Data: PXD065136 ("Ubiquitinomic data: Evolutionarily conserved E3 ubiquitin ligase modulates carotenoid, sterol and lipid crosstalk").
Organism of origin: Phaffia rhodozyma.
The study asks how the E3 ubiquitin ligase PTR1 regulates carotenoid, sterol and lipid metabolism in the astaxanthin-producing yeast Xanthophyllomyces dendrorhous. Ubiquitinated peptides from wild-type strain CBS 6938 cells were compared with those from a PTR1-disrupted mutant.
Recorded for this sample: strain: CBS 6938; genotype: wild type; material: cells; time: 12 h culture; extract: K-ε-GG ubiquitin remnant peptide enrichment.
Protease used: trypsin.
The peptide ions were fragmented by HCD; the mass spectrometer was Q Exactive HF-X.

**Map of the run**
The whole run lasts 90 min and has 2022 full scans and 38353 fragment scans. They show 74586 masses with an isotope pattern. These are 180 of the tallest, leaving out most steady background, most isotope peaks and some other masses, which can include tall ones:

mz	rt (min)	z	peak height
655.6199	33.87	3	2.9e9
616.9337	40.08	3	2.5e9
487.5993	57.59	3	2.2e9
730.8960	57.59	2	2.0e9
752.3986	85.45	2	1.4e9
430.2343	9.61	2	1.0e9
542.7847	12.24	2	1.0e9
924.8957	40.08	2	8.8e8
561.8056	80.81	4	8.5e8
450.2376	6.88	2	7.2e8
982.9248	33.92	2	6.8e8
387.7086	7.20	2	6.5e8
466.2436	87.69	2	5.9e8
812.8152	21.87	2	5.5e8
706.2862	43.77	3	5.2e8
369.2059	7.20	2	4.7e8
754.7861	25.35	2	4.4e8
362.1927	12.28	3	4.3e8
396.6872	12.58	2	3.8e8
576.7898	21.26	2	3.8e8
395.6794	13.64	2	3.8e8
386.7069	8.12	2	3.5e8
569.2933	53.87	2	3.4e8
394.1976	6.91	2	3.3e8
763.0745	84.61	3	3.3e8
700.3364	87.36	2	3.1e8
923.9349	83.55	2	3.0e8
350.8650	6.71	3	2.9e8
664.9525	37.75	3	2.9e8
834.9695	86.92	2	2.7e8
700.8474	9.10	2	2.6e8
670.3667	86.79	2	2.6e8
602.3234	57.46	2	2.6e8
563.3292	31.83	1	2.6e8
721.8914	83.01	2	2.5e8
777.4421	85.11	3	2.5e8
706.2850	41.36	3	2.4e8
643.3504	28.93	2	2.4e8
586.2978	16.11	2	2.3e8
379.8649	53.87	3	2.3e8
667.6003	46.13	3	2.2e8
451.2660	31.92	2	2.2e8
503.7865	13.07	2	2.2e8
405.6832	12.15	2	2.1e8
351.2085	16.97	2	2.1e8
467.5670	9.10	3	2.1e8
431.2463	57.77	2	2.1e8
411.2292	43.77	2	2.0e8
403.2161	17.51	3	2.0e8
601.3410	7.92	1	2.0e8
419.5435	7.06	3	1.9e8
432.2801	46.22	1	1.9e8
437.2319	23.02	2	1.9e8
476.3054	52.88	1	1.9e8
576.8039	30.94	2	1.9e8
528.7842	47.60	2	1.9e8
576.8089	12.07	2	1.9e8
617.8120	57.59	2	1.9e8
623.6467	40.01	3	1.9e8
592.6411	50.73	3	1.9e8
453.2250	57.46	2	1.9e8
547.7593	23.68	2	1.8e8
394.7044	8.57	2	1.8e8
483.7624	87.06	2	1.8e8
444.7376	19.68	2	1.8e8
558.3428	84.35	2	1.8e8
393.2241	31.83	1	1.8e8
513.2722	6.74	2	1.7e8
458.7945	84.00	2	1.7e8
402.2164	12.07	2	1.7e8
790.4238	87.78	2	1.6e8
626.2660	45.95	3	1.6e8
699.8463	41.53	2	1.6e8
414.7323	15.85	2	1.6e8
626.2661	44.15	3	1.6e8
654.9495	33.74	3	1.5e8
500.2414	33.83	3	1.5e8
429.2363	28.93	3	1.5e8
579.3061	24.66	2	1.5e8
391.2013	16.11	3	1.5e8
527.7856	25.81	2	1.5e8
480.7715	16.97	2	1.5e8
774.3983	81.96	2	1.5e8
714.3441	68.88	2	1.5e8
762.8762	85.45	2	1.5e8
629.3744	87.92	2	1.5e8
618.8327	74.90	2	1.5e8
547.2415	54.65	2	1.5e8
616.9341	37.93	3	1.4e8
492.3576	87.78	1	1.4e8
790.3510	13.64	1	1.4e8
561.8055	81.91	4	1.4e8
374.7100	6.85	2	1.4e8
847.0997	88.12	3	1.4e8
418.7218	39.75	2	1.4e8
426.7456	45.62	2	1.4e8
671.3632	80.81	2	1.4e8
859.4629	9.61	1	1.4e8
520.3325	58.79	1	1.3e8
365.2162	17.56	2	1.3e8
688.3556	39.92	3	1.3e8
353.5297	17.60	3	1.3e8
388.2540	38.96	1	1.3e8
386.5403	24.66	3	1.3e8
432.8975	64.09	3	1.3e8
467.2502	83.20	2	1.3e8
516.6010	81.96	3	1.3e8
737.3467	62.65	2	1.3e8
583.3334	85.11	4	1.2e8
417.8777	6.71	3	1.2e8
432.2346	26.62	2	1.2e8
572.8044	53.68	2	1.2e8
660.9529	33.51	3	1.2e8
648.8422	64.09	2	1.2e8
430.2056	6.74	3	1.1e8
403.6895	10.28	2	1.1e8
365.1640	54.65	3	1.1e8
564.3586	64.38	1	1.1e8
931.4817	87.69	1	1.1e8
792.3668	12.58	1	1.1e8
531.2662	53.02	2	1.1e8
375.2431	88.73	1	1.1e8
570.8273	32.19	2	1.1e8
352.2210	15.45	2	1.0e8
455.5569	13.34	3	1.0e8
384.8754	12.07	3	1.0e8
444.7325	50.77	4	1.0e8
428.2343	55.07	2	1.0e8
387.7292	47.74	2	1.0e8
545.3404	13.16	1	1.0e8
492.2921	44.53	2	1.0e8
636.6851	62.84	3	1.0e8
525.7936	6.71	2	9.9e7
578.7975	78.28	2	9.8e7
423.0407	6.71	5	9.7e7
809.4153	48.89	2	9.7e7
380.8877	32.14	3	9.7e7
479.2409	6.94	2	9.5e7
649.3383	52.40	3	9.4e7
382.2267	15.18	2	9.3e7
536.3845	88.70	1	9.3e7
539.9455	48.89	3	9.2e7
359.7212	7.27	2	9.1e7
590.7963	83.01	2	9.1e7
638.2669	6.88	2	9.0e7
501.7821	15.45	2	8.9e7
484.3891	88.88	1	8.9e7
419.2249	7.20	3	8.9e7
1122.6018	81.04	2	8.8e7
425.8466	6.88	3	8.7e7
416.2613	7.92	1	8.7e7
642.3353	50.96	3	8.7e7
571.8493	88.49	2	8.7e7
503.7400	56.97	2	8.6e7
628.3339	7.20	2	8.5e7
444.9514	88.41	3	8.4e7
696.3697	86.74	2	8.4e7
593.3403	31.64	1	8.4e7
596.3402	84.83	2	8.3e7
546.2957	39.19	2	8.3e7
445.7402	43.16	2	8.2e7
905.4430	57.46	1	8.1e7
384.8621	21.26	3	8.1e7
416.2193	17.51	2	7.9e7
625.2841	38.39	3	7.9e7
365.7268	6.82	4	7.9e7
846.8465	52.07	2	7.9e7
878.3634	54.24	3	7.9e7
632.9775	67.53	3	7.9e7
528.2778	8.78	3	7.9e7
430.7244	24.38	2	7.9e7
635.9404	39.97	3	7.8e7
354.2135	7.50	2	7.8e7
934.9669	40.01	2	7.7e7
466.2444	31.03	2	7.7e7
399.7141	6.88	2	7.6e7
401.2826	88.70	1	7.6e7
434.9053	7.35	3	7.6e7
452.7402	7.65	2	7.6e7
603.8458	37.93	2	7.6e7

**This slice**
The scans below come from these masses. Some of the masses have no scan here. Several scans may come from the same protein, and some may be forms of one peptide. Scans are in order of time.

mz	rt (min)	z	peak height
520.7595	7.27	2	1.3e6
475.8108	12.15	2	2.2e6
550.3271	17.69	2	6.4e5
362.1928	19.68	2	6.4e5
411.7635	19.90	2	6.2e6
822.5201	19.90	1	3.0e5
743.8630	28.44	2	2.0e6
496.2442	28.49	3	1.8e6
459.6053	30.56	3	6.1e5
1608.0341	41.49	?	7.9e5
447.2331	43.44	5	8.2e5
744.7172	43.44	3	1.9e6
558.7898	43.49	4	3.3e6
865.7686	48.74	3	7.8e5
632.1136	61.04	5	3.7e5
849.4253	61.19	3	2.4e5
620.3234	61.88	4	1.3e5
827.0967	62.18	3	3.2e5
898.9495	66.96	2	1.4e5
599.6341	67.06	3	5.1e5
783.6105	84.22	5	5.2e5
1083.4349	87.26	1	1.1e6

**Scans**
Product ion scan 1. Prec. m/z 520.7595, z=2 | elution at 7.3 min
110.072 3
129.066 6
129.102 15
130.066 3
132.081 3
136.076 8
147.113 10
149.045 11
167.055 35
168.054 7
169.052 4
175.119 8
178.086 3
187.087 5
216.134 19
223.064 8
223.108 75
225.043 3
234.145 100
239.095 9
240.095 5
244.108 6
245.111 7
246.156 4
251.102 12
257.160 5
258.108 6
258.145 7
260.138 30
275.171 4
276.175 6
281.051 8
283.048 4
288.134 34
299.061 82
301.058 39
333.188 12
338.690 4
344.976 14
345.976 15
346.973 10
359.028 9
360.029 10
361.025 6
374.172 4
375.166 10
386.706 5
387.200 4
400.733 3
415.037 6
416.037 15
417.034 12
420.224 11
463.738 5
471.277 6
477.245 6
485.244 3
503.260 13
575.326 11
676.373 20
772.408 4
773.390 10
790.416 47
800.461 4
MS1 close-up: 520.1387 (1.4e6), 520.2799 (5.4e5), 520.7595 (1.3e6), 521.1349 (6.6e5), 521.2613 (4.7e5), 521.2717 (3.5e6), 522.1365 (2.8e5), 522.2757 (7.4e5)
Candidate peptides:
- SYNTK(+114.04)SAR	99%
Source protein: Large ribosomal subunit protein eL34 (A0A0F7SRT2, Phaffia rhodozyma)
Assigned peaks: 136.076 is imm(Y); 175.119 is y1; 223.108 is a2; 246.156 is y2; 251.102 is b2; 333.188 is y3; 338.690 is y5++; 386.706 is y6-H2O++; 387.200 is y6-NH3++; 477.245 is y7++; 575.326 is y4; 676.373 is y5; 772.408 is y6-H2O; 773.390 is y6-NH3; 790.416 is y6

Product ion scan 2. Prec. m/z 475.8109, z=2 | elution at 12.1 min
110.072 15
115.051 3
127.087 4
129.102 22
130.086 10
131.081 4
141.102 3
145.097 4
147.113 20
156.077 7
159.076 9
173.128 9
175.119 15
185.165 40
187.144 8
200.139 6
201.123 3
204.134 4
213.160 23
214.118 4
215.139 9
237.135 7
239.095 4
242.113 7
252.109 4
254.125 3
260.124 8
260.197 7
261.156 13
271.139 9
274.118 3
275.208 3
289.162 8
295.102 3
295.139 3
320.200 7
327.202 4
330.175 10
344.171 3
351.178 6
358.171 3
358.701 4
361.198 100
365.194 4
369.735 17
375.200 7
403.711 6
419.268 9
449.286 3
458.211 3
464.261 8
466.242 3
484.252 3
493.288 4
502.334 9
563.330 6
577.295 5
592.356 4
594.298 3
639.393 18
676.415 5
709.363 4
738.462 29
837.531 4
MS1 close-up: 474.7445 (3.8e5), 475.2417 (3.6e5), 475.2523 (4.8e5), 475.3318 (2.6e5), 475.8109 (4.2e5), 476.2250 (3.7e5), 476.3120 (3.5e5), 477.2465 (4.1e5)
Candidate peptides:
- LVVHNLKK	99%
Source protein: Large ribosomal subunit protein eL34 (A0A0F7SRT2, Phaffia rhodozyma)
Assigned peaks: 110.072 is imm(H); 129.102 is y1-H2O; 130.086 is y1-NH3; 147.113 is y1; 185.165 is a2; 213.160 is b2; 275.208 is y2; 320.200 is y5++; 351.178 is internal VHN; 365.194 is internal HNL; 369.735 is y6++; 419.268 is y7++; 449.286 is b4; 464.261 is internal VHNL; 493.288 is internal HNLK; 502.334 is y4; 563.330 is b5; 639.393 is y5; 676.415 is b6; 738.462 is y6; 837.531 is y7

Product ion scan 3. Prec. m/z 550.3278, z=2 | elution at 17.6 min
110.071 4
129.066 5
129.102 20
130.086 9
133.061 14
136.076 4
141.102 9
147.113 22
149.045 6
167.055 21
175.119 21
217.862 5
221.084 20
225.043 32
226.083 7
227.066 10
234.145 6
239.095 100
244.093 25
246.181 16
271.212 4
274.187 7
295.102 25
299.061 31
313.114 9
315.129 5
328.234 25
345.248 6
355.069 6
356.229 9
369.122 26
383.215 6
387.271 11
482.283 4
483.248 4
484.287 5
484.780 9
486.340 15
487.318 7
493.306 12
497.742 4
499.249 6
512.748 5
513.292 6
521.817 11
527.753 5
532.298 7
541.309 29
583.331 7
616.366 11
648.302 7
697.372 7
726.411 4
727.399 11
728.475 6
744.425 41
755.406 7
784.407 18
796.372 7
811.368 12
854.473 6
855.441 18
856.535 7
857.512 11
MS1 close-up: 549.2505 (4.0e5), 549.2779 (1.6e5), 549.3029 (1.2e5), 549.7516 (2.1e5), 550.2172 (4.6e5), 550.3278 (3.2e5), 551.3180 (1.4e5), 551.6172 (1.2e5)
Candidate peptides:
- K(+114.04)IQEAAVVK	99%
Source protein: Uncharacterized conserved protein (A0A0F7SU80, Phaffia rhodozyma)
Assigned peaks: 129.102 is y1-H2O; 130.086 is y1-NH3; 147.113 is y1; 246.181 is y2; 328.234 is a2; 345.248 is y3; 356.229 is b2; 484.287 is b3; 487.318 is y5; 616.366 is y6; 726.411 is y7-H2O; 727.399 is y7-NH3; 744.425 is y7; 755.406 is b6; 854.473 is b7; 857.512 is y8

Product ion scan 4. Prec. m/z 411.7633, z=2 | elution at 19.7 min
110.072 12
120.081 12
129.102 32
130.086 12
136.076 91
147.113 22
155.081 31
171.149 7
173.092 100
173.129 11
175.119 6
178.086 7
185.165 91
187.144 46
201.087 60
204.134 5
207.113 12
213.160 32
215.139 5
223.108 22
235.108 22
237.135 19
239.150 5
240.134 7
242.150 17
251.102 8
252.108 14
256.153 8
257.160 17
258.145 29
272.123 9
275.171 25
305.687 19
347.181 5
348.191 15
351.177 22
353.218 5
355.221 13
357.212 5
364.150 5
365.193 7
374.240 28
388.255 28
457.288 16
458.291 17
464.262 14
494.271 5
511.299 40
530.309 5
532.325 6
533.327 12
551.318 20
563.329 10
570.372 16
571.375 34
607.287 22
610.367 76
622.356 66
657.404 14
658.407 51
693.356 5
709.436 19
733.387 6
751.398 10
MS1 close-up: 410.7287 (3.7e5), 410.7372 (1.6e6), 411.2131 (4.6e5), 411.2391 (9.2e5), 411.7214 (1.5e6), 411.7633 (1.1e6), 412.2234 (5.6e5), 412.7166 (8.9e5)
Against scan 2, the neutral mass is about 128.10 Da lighter. Shared peaks include that scan's b2, b5 and y1. Moved by the same mass, divided by the ion's charge: scan 2's y4 to 374.240 (y3 here), y5 to 511.299 (y4 here), y5++ to 256.153 (y4++ here), y6 to 610.367 (y5 here), y6++ to 305.687 (y5++ here).
Candidate peptides:
- LVVHNLK	99%
Source protein: Large ribosomal subunit protein eL34 (A0A0F7SRT2, Phaffia rhodozyma)
Assigned peaks: 110.072 is imm(H); 129.102 is y1-H2O; 130.086 is y1-NH3; 147.113 is y1; 185.165 is a2; 213.160 is b2; 256.153 is y4++; 305.687 is y5++; 351.177 is internal VHN; 355.221 is y6++; 357.212 is y3-NH3; 365.193 is internal HNL; 374.240 is y3; 464.262 is internal VHNL; 494.271 is y4-NH3; 511.299 is y4; 563.329 is b5; 610.367 is y5; 658.407 is b6-H2O; 709.436 is y6

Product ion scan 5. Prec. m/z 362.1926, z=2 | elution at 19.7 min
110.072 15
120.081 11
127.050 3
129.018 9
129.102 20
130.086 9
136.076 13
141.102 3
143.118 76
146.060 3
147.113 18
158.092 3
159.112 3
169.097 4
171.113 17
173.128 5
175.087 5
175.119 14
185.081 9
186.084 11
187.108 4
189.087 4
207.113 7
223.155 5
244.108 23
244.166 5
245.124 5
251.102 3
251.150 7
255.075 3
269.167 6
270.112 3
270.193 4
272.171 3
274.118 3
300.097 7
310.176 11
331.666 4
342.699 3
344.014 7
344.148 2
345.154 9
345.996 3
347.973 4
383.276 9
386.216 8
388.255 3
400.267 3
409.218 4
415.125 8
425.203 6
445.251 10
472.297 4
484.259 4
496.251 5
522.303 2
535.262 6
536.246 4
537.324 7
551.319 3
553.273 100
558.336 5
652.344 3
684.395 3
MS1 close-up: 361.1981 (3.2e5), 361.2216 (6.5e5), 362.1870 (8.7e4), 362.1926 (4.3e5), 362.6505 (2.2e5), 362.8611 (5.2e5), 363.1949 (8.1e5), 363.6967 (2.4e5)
Candidate peptides:
- AVGSFSR	99%
Source protein: Uncharacterized conserved protein (A0A0F7SU80, Phaffia rhodozyma)
Assigned peaks: 120.081 is imm(F); 143.118 is a2; 158.092 is y1-NH3; 171.113 is b2; 175.119 is y1; 245.124 is y2-NH3; 409.218 is y3; 496.251 is y4; 535.262 is y5-H2O; 536.246 is y5-NH3; 553.273 is y5; 652.344 is y6

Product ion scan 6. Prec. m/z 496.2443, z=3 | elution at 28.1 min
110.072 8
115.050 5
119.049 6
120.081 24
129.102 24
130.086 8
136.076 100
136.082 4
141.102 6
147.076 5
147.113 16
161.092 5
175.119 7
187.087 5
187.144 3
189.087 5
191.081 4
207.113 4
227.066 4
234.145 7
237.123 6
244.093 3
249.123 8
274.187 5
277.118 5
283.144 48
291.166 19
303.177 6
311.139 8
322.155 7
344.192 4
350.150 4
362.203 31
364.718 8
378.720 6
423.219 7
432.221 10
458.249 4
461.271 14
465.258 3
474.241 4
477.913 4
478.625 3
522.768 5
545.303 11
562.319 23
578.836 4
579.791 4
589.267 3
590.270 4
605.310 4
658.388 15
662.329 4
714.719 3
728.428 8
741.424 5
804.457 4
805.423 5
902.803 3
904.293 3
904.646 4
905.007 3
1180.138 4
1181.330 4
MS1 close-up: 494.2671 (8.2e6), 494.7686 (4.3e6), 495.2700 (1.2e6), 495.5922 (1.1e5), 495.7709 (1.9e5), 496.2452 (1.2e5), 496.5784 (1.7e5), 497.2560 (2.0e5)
Candidate peptides:
- YFEDQK(+114.04)TVAGSK	99%
Source protein: Sugar transporter (A0A0F7SJ42, Phaffia rhodozyma)
Assigned peaks: 120.081 is imm(F); 129.102 is y1-H2O; 130.086 is y1-NH3; 136.076 is imm(Y); 147.113 is y1; 234.145 is y2; 244.093 is internal DQ; 249.123 is internal FE-CO; 277.118 is internal FE; 283.144 is a2; 291.166 is y3; 311.139 is b2; 344.192 is y4-H2O; 362.203 is y4; 458.249 is y8-NH3++; 461.271 is y5; 562.319 is y6; 579.791 is y10-H2O++; 590.270 is b9-NH3++; 662.329 is y11++; 804.457 is y7

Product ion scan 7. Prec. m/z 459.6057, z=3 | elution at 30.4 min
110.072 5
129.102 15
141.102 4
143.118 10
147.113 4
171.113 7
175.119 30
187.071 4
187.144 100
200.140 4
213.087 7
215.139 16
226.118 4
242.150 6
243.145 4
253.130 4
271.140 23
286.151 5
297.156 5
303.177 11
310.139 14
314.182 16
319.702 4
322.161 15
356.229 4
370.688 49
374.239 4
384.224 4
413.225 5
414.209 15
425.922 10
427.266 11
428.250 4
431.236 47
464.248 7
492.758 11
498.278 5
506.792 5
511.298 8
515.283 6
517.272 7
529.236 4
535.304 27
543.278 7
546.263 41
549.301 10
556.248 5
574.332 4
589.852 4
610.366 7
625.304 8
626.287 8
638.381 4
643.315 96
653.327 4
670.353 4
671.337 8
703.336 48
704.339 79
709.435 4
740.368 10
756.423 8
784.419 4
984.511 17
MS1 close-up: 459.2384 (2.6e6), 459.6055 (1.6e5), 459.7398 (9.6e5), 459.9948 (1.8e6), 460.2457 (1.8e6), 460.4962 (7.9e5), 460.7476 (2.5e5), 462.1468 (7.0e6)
Compared with scan 4, the neutral mass is about 554.28 Da heavier. Shared peaks include that scan's y1, y3, y4, y5 and y6.
Candidate peptides:
- TPGGK(+114.04)LVVHNLK	85%
Source protein: Large ribosomal subunit protein eL34 (A0A0F7SRT2, Phaffia rhodozyma)
Assigned peaks: 110.072 is imm(H); 129.102 is y1-H2O; 147.113 is y1; 171.113 is a2; 356.229 is y3-H2O; 374.239 is y3; 384.224 is b7++; 425.922 is y11+++; 511.298 is y4; 589.852 is y10++; 610.366 is y5; 638.381 is y11++; 709.435 is y6

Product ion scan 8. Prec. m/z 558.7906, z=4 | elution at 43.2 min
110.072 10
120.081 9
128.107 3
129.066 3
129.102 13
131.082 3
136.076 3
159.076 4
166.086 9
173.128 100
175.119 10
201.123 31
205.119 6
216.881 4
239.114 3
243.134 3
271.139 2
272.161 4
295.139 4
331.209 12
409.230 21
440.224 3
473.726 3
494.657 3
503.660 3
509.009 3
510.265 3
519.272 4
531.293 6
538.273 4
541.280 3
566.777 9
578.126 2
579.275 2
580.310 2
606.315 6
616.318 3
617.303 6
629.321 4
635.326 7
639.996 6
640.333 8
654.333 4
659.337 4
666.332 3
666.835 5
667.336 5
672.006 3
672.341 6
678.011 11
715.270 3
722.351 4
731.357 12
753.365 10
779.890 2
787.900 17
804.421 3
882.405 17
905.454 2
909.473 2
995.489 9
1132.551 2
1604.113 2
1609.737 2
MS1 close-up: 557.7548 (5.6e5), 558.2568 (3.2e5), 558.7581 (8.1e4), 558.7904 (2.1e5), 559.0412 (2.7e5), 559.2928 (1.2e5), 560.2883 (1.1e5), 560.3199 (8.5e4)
Candidate peptides:
- TVAGSK(+114.04)LEVTHIESQEPHR	99%
Source protein: Sugar transporter (A0A0F7SJ42, Phaffia rhodozyma)
Assigned peaks: 110.072 is imm(H); 129.066 is internal AG; 173.128 is a2; 175.119 is y1; 201.123 is b2; 205.119 is y3++; 239.114 is internal TH; 243.134 is internal LE; 272.161 is b3; 409.230 is y3; 538.273 is y4; 566.777 is y9++; 606.315 is y14+++; 617.303 is y10++; 635.326 is y15+++; 654.333 is y16+++; 666.332 is y5; 666.835 is y11++; 667.336 is y11++ isotope; 678.011 is y17+++; 722.351 is y12-H2O++; 731.357 is y12++; 753.365 is y6; 787.900 is y13++; 882.405 is y7; 995.489 is y8; 1132.551 is y9

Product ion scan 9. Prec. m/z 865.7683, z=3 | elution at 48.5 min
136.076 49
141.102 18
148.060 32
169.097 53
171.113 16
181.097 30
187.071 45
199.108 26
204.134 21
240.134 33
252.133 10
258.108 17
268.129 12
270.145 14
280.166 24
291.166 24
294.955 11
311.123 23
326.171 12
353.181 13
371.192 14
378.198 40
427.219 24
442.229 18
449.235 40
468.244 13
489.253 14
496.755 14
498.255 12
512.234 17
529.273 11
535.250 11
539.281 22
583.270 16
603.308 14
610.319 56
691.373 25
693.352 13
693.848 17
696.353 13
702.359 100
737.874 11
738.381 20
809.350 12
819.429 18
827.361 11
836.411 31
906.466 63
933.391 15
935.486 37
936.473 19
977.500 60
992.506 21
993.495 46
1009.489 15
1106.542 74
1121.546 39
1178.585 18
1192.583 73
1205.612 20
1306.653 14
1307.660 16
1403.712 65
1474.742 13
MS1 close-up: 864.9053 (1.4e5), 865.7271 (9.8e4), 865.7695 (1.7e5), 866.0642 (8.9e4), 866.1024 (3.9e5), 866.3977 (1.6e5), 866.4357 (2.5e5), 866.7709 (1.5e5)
Candidate peptides:
- APAPTTAPEVGEAPTVEASQK(+114.04)ASSGK	99%
Source protein: Uncharacterized conserved protein (A0A0F7SU80, Phaffia rhodozyma)
Assigned peaks: 141.102 is a2; 169.097 is b2; 171.113 is internal PT-CO; 181.097 is internal PT-H2O; 187.071 is internal GE; 199.108 is internal PT; 204.134 is y2; 240.134 is b3; 252.133 is internal APT-H2O; 258.108 is internal GEA; 270.145 is internal APT; 291.166 is y3; 326.171 is internal PEV; 371.192 is internal APTT; 378.198 is y4; 427.219 is internal PTVE; 449.235 is y5; 468.244 is internal PAPTT; 489.253 is y9++; 498.255 is internal PTVEA; 512.234 is internal PEVGE; 529.273 is internal ASQK(+114.04); 539.281 is b6; 583.270 is internal PEVGEA; 603.308 is y11++; 610.319 is b7; 691.373 is y6; 693.352 is y13-H2O++; 693.848 is y13-NH3++; 702.359 is y13++; 737.874 is y14++; 819.429 is y7; 836.411 is b9; 906.466 is y8; 935.486 is b10; 977.500 is y9; 992.506 is b11; 993.495 is y19++; 1106.542 is y10; 1121.546 is b12; 1178.585 is y23++; 1192.583 is b13; 1205.612 is y11; 1306.653 is y12; 1307.660 is y12 isotope; 1403.712 is y13; 1474.742 is y14

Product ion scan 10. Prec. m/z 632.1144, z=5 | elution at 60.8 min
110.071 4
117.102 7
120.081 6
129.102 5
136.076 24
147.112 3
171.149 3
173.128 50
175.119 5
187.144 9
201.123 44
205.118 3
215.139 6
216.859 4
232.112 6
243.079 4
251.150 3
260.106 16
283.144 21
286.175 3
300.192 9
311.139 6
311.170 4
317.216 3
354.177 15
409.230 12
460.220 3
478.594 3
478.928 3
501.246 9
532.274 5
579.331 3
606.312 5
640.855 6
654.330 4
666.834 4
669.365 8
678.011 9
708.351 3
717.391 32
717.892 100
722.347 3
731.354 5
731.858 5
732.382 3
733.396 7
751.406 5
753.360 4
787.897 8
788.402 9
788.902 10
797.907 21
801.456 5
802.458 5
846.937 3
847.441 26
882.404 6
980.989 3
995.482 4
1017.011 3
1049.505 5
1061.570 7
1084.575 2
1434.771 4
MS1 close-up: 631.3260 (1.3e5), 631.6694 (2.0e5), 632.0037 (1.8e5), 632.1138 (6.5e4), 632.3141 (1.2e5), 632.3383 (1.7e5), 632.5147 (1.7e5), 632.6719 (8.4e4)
Against scan 8, the neutral mass is about 924.40 Da heavier. Recurring here: that scan's y7, y8, y11++, y12++, y13++, y14+++, y16+++ and y17+++.
Candidate peptides:
- YFEDQK(+114.04)TVAGSK(+114.04)LEVTHIESQEPHR	75%
Source protein: Sugar transporter (A0A0F7SJ42, Phaffia rhodozyma), if the peptide is right
Assigned peaks: 110.071 is imm(H); 120.081 is imm(F); 136.076 is imm(Y); 175.119 is y1; 205.118 is y3++; 283.144 is a2; 311.139 is b2; 409.230 is y3; 606.312 is y14+++; 654.330 is y16+++; 666.834 is y11++; 678.011 is y17+++; 722.347 is y12-H2O++; 731.354 is y12++; 731.858 is y12++ isotope; 753.360 is y6; 787.897 is y13++; 788.402 is y13++ isotope; 788.902 is y13++ 2nd isotope; 882.404 is y7; 980.989 is y16++; 995.482 is y8

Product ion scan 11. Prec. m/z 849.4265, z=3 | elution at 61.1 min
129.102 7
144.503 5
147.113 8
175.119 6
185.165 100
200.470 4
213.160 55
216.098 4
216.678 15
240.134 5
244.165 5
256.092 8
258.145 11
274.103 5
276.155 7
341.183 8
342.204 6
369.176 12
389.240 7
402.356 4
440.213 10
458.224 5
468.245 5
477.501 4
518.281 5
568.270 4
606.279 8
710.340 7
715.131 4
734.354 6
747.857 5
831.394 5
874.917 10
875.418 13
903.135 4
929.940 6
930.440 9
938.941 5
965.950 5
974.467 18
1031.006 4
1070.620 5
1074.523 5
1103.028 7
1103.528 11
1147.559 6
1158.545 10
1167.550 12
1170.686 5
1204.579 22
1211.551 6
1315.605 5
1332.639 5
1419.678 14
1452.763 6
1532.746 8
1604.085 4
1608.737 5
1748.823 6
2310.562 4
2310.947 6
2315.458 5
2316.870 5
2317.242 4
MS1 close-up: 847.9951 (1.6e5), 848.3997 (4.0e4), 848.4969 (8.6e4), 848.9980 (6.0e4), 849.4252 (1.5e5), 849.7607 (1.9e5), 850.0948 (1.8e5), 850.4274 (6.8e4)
Candidate peptides:
- LVEGSIAQSELSQGGK(+114.04)NSEELEK	99%
Source protein: Uncharacterized conserved protein (A0A0F7SU80, Phaffia rhodozyma)
Assigned peaks: 129.102 is y1-H2O; 147.113 is y1; 185.165 is a2; 213.160 is b2; 216.098 is internal QS; 256.092 is internal EGS-H2O; 258.145 is y2-H2O; 274.103 is internal EGS; 276.155 is y2; 342.204 is b3; 389.240 is y3; 458.224 is internal QSEL; 468.245 is b5-H2O; 518.281 is y4; 710.340 is y12++; 734.354 is y6; 831.394 is y14++; 874.917 is y15++; 875.418 is y15++ isotope; 929.940 is y16-H2O++; 930.440 is y16-NH3++; 938.941 is y16++; 965.950 is y17-NH3++; 974.467 is y17++; 1031.006 is y18++; 1074.523 is y19++; 1103.028 is y20++; 1103.528 is y20++ isotope; 1147.559 is y9; 1158.545 is y21-H2O++; 1167.550 is y21++; 1204.579 is y10; 1315.605 is y11-NH3; 1332.639 is y11; 1419.678 is y12; 1532.746 is y13; 1748.823 is y15

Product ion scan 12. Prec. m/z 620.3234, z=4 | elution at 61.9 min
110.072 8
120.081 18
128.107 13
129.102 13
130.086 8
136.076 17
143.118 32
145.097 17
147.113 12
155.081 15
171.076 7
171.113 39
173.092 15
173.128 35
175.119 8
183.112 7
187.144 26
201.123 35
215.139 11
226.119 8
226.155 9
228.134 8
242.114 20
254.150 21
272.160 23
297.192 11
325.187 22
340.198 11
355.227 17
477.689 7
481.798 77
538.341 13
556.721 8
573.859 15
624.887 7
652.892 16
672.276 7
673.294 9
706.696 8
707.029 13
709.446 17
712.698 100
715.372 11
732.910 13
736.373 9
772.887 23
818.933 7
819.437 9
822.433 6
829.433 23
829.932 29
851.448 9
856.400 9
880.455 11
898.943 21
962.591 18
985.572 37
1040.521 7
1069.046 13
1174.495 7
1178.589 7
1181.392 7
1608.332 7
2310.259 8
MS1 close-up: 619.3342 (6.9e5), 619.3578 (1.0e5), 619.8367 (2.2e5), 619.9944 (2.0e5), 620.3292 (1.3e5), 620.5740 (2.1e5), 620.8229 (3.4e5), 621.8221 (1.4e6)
Candidate peptides:
- VATAPK(+114.04)C(+57.02)GDC(+57.02)GTALPGVPALRPR	99%
Source protein: Large ribosomal subunit protein eL34 (A0A0F7SRT2, Phaffia rhodozyma)
Assigned peaks: 143.118 is a2; 145.097 is internal AT-CO; 155.081 is internal PG; 171.113 is b2; 173.092 is internal AT; 175.119 is y1; 254.150 is b3-H2O; 272.160 is b3; 325.187 is b4-H2O; 340.198 is internal PK(+114.04); 355.227 is y6++; 481.798 is y9++; 538.341 is y10++; 573.859 is y11++; 652.892 is y13++; 672.276 is internal PK(+114.04)C(+57.02)GD; 709.446 is y6; 712.698 is y19+++; 732.910 is y14++; 736.373 is b21+++; 818.933 is y16++; 819.437 is y16++ isotope; 898.943 is y17++; 962.591 is y9; 1174.495 is b10

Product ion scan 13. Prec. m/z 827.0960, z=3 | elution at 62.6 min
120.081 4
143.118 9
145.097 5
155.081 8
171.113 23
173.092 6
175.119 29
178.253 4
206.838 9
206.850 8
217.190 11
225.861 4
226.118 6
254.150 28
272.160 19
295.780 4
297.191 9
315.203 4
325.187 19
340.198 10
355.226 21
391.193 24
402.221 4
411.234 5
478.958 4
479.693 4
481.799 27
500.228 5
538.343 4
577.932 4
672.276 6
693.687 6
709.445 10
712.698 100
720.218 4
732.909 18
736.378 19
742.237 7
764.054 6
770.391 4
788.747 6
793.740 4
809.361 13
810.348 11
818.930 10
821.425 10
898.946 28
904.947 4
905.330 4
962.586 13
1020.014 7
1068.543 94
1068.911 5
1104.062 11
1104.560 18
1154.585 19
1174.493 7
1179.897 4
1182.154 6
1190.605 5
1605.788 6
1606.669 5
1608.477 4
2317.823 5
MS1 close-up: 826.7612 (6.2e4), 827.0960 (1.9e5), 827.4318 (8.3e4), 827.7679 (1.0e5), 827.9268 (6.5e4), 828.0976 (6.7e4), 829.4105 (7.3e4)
Candidate peptides:
- VATAPK(+114.04)C(+57.02)GDC(+57.02)GTALPGVPALRPR isolated at M+1	99%
Source protein: Large ribosomal subunit protein eL34 (A0A0F7SRT2, Phaffia rhodozyma)
Assigned peaks: 143.118 is a2; 145.097 is internal AT-CO; 155.081 is internal PG; 171.113 is b2; 173.092 is internal AT; 175.119 is y1; 254.150 is b3-H2O; 272.160 is b3; 325.187 is b4-H2O; 340.198 is internal PK(+114.04); 355.226 is y6++; 411.234 is internal APK(+114.04); 481.799 is y9++; 500.228 is internal PK(+114.04)C(+57.02); 538.343 is y10++; 672.276 is internal PK(+114.04)C(+57.02)GD; 709.445 is y6; 732.909 is y14++; 736.378 is y20+++; 793.740 is y22+++; 818.930 is y16++; 898.946 is y17++; 962.586 is y9; 1020.014 is y18++; 1068.543 is y19++; 1104.062 is b21++; 1104.560 is b21++ isotope; 1154.585 is y21++; 1174.493 is b10

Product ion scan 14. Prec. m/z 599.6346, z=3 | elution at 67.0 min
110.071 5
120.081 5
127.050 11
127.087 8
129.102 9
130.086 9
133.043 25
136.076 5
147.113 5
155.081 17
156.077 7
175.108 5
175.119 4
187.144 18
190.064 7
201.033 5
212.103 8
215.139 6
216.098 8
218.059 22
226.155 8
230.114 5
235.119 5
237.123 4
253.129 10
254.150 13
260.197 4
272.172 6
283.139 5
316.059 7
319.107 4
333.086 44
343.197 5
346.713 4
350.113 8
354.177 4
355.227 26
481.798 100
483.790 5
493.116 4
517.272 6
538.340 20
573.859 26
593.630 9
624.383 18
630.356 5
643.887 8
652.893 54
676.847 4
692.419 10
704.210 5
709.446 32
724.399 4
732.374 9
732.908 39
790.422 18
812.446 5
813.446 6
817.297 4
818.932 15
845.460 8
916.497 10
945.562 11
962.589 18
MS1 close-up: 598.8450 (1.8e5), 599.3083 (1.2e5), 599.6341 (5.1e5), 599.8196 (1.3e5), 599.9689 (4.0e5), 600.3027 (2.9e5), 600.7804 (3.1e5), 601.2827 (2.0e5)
Relative to scan 12, this peptide measures about 681.38 Da lighter. Recurring here: that scan's y6++, y9, y9++, y10++, y11++, y13++, y14++ and y16++. Moved by the same mass: scan 12's b10 to 493.116 (b4 here).
Candidate peptides:
- C(+57.02)GDC(+57.02)GTALPGVPALRPR	99%
Source protein: Large ribosomal subunit protein eL34 (A0A0F7SRT2, Phaffia rhodozyma)
Assigned peaks: 133.043 is a1; 175.119 is y1; 190.064 is a2; 212.103 is internal GTA-H2O; 218.059 is b2; 230.114 is internal GTA; 254.150 is internal PGV; 272.172 is y2; 319.107 is internal C(+57.02)GT; 333.086 is b3; 343.197 is internal GTAL; 346.713 is y6-NH3++; 355.227 is y6++; 481.798 is y9++; 493.116 is b4; 538.340 is y10++; 573.859 is y11++; 593.630 is p-H2O+++; 624.383 is y12++; 643.887 is y13-H2O++; 652.893 is y13++; 692.419 is y6-NH3; 704.210 is b7-H2O; 709.446 is y6; 724.399 is y14-NH3++; 732.908 is y14++; 790.422 is y15++; 817.297 is b8-H2O; 818.932 is y16++; 945.562 is y9-NH3; 962.589 is y9
Probably mixed in: GPQAIDELDLK, 2+, precursor 599.82. Ions: 147.113 is y1; 155.081 is b2; 260.197 is y2; 283.139 is b3; 354.177 is b4; 732.374 is y6; 845.460 is y7; 916.497 is y8

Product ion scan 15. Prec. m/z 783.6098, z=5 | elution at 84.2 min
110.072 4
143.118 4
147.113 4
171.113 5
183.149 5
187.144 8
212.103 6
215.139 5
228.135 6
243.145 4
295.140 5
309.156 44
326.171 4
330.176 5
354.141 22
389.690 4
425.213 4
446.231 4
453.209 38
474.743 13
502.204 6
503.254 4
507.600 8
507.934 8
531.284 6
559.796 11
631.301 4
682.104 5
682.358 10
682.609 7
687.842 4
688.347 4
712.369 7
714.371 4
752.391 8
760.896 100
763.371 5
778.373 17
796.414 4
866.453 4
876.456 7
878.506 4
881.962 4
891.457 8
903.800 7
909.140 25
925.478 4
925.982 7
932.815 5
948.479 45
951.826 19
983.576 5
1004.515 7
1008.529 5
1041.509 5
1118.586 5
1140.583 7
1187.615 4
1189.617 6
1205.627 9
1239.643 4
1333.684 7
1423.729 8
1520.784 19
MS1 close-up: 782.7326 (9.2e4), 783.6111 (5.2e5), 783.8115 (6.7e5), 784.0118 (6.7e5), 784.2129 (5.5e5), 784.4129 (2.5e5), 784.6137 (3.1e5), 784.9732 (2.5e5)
Candidate peptides:
- DTHVPLDLGLGAPIEHASQISK(+114.04)PPSVVTNHEWNLK	90%
Source protein: Uncharacterized conserved protein (A0A0F7SU80, Phaffia rhodozyma)
Assigned peaks: 110.072 is imm(H); 143.118 is internal LG-CO; 147.113 is y1; 171.113 is internal LG; 228.135 is internal NL; 326.171 is internal PLD; 330.176 is internal SK(+114.04); 354.141 is b3; 389.690 is b7++; 425.213 is a4; 446.231 is b8++; 453.209 is b4; 474.743 is b9++; 507.600 is y13+++; 507.934 is y13+++ isotope; 531.284 is b10++; 559.796 is b11++; 712.369 is y12++; 760.896 is y13++; 778.373 is b7; 881.962 is y14++; 891.457 is b8; 909.140 is y23+++; 925.478 is y15++; 925.982 is y15++ isotope; 932.815 is y24+++; 948.479 is b9; 951.826 is y25+++; 1008.529 is y27+++; 1041.509 is y8; 1118.586 is b11; 1140.583 is y9; 1189.617 is b12; 1239.643 is y10; 1423.729 is y12; 1520.784 is y13

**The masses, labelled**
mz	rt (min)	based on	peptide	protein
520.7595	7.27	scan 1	SYNTK(+114.04)SAR	Large ribosomal subunit protein eL34 (A0A0F7SRT2)
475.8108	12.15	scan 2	LVVHNLKK	Large ribosomal subunit protein eL34 (A0A0F7SRT2)
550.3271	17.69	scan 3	K(+114.04)IQEAAVVK	Uncharacterized conserved protein (A0A0F7SU80)
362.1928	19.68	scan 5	AVGSFSR	Uncharacterized conserved protein (A0A0F7SU80)
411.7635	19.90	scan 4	LVVHNLK	Large ribosomal subunit protein eL34 (A0A0F7SRT2)
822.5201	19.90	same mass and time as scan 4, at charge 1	LVVHNLK	Large ribosomal subunit protein eL34 (A0A0F7SRT2)
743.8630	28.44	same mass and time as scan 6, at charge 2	YFEDQK(+114.04)TVAGSK	Sugar transporter (A0A0F7SJ42)
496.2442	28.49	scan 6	YFEDQK(+114.04)TVAGSK	Sugar transporter (A0A0F7SJ42)
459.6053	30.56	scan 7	TPGGK(+114.04)LVVHNLK	Large ribosomal subunit protein eL34 (A0A0F7SRT2)
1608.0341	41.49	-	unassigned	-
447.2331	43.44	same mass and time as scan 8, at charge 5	TVAGSK(+114.04)LEVTHIESQEPHR	Sugar transporter (A0A0F7SJ42)
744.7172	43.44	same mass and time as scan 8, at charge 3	TVAGSK(+114.04)LEVTHIESQEPHR	Sugar transporter (A0A0F7SJ42)
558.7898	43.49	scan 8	TVAGSK(+114.04)LEVTHIESQEPHR	Sugar transporter (A0A0F7SJ42)
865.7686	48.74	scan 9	APAPTTAPEVGEAPTVEASQK(+114.04)ASSGK	Uncharacterized conserved protein (A0A0F7SU80)
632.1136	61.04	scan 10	YFEDQK(+114.04)TVAGSK(+114.04)LEVTHIESQEPHR (uncertain)	Sugar transporter (A0A0F7SJ42), if the peptide is right
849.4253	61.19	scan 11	LVEGSIAQSELSQGGK(+114.04)NSEELEK	Uncharacterized conserved protein (A0A0F7SU80)
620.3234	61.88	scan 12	VATAPK(+114.04)C(+57.02)GDC(+57.02)GTALPGVPALRPR	Large ribosomal subunit protein eL34 (A0A0F7SRT2)
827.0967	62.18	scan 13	VATAPK(+114.04)C(+57.02)GDC(+57.02)GTALPGVPALRPR isolated at M+1	Large ribosomal subunit protein eL34 (A0A0F7SRT2)
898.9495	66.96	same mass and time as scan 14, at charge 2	C(+57.02)GDC(+57.02)GTALPGVPALRPR	Large ribosomal subunit protein eL34 (A0A0F7SRT2)
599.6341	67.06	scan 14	C(+57.02)GDC(+57.02)GTALPGVPALRPR	Large ribosomal subunit protein eL34 (A0A0F7SRT2)
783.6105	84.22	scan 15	DTHVPLDLGLGAPIEHASQISK(+114.04)PPSVVTNHEWNLK	Uncharacterized conserved protein (A0A0F7SU80)
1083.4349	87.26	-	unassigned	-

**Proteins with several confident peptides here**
- Scans 1, 2, 4, 7, 12, 13 and 14: 6 peptides of Large ribosomal subunit protein eL34 (A0A0F7SRT2, Phaffia rhodozyma). These scans cover residues 12-19 and 25-60 of its 113 residues.
- Scans 3, 5, 9, 11 and 15: 5 peptides of Uncharacterized conserved protein (A0A0F7SU80, Phaffia rhodozyma). These scans cover residues 692-726, 824-830, 877-908 and 1068-1093 of its 1109 residues.
- Scans 6 and 8: 2 peptides of Sugar transporter (A0A0F7SJ42, Phaffia rhodozyma). These scans cover residues 96-120 of its 626 residues. Scan 10 may belong here too.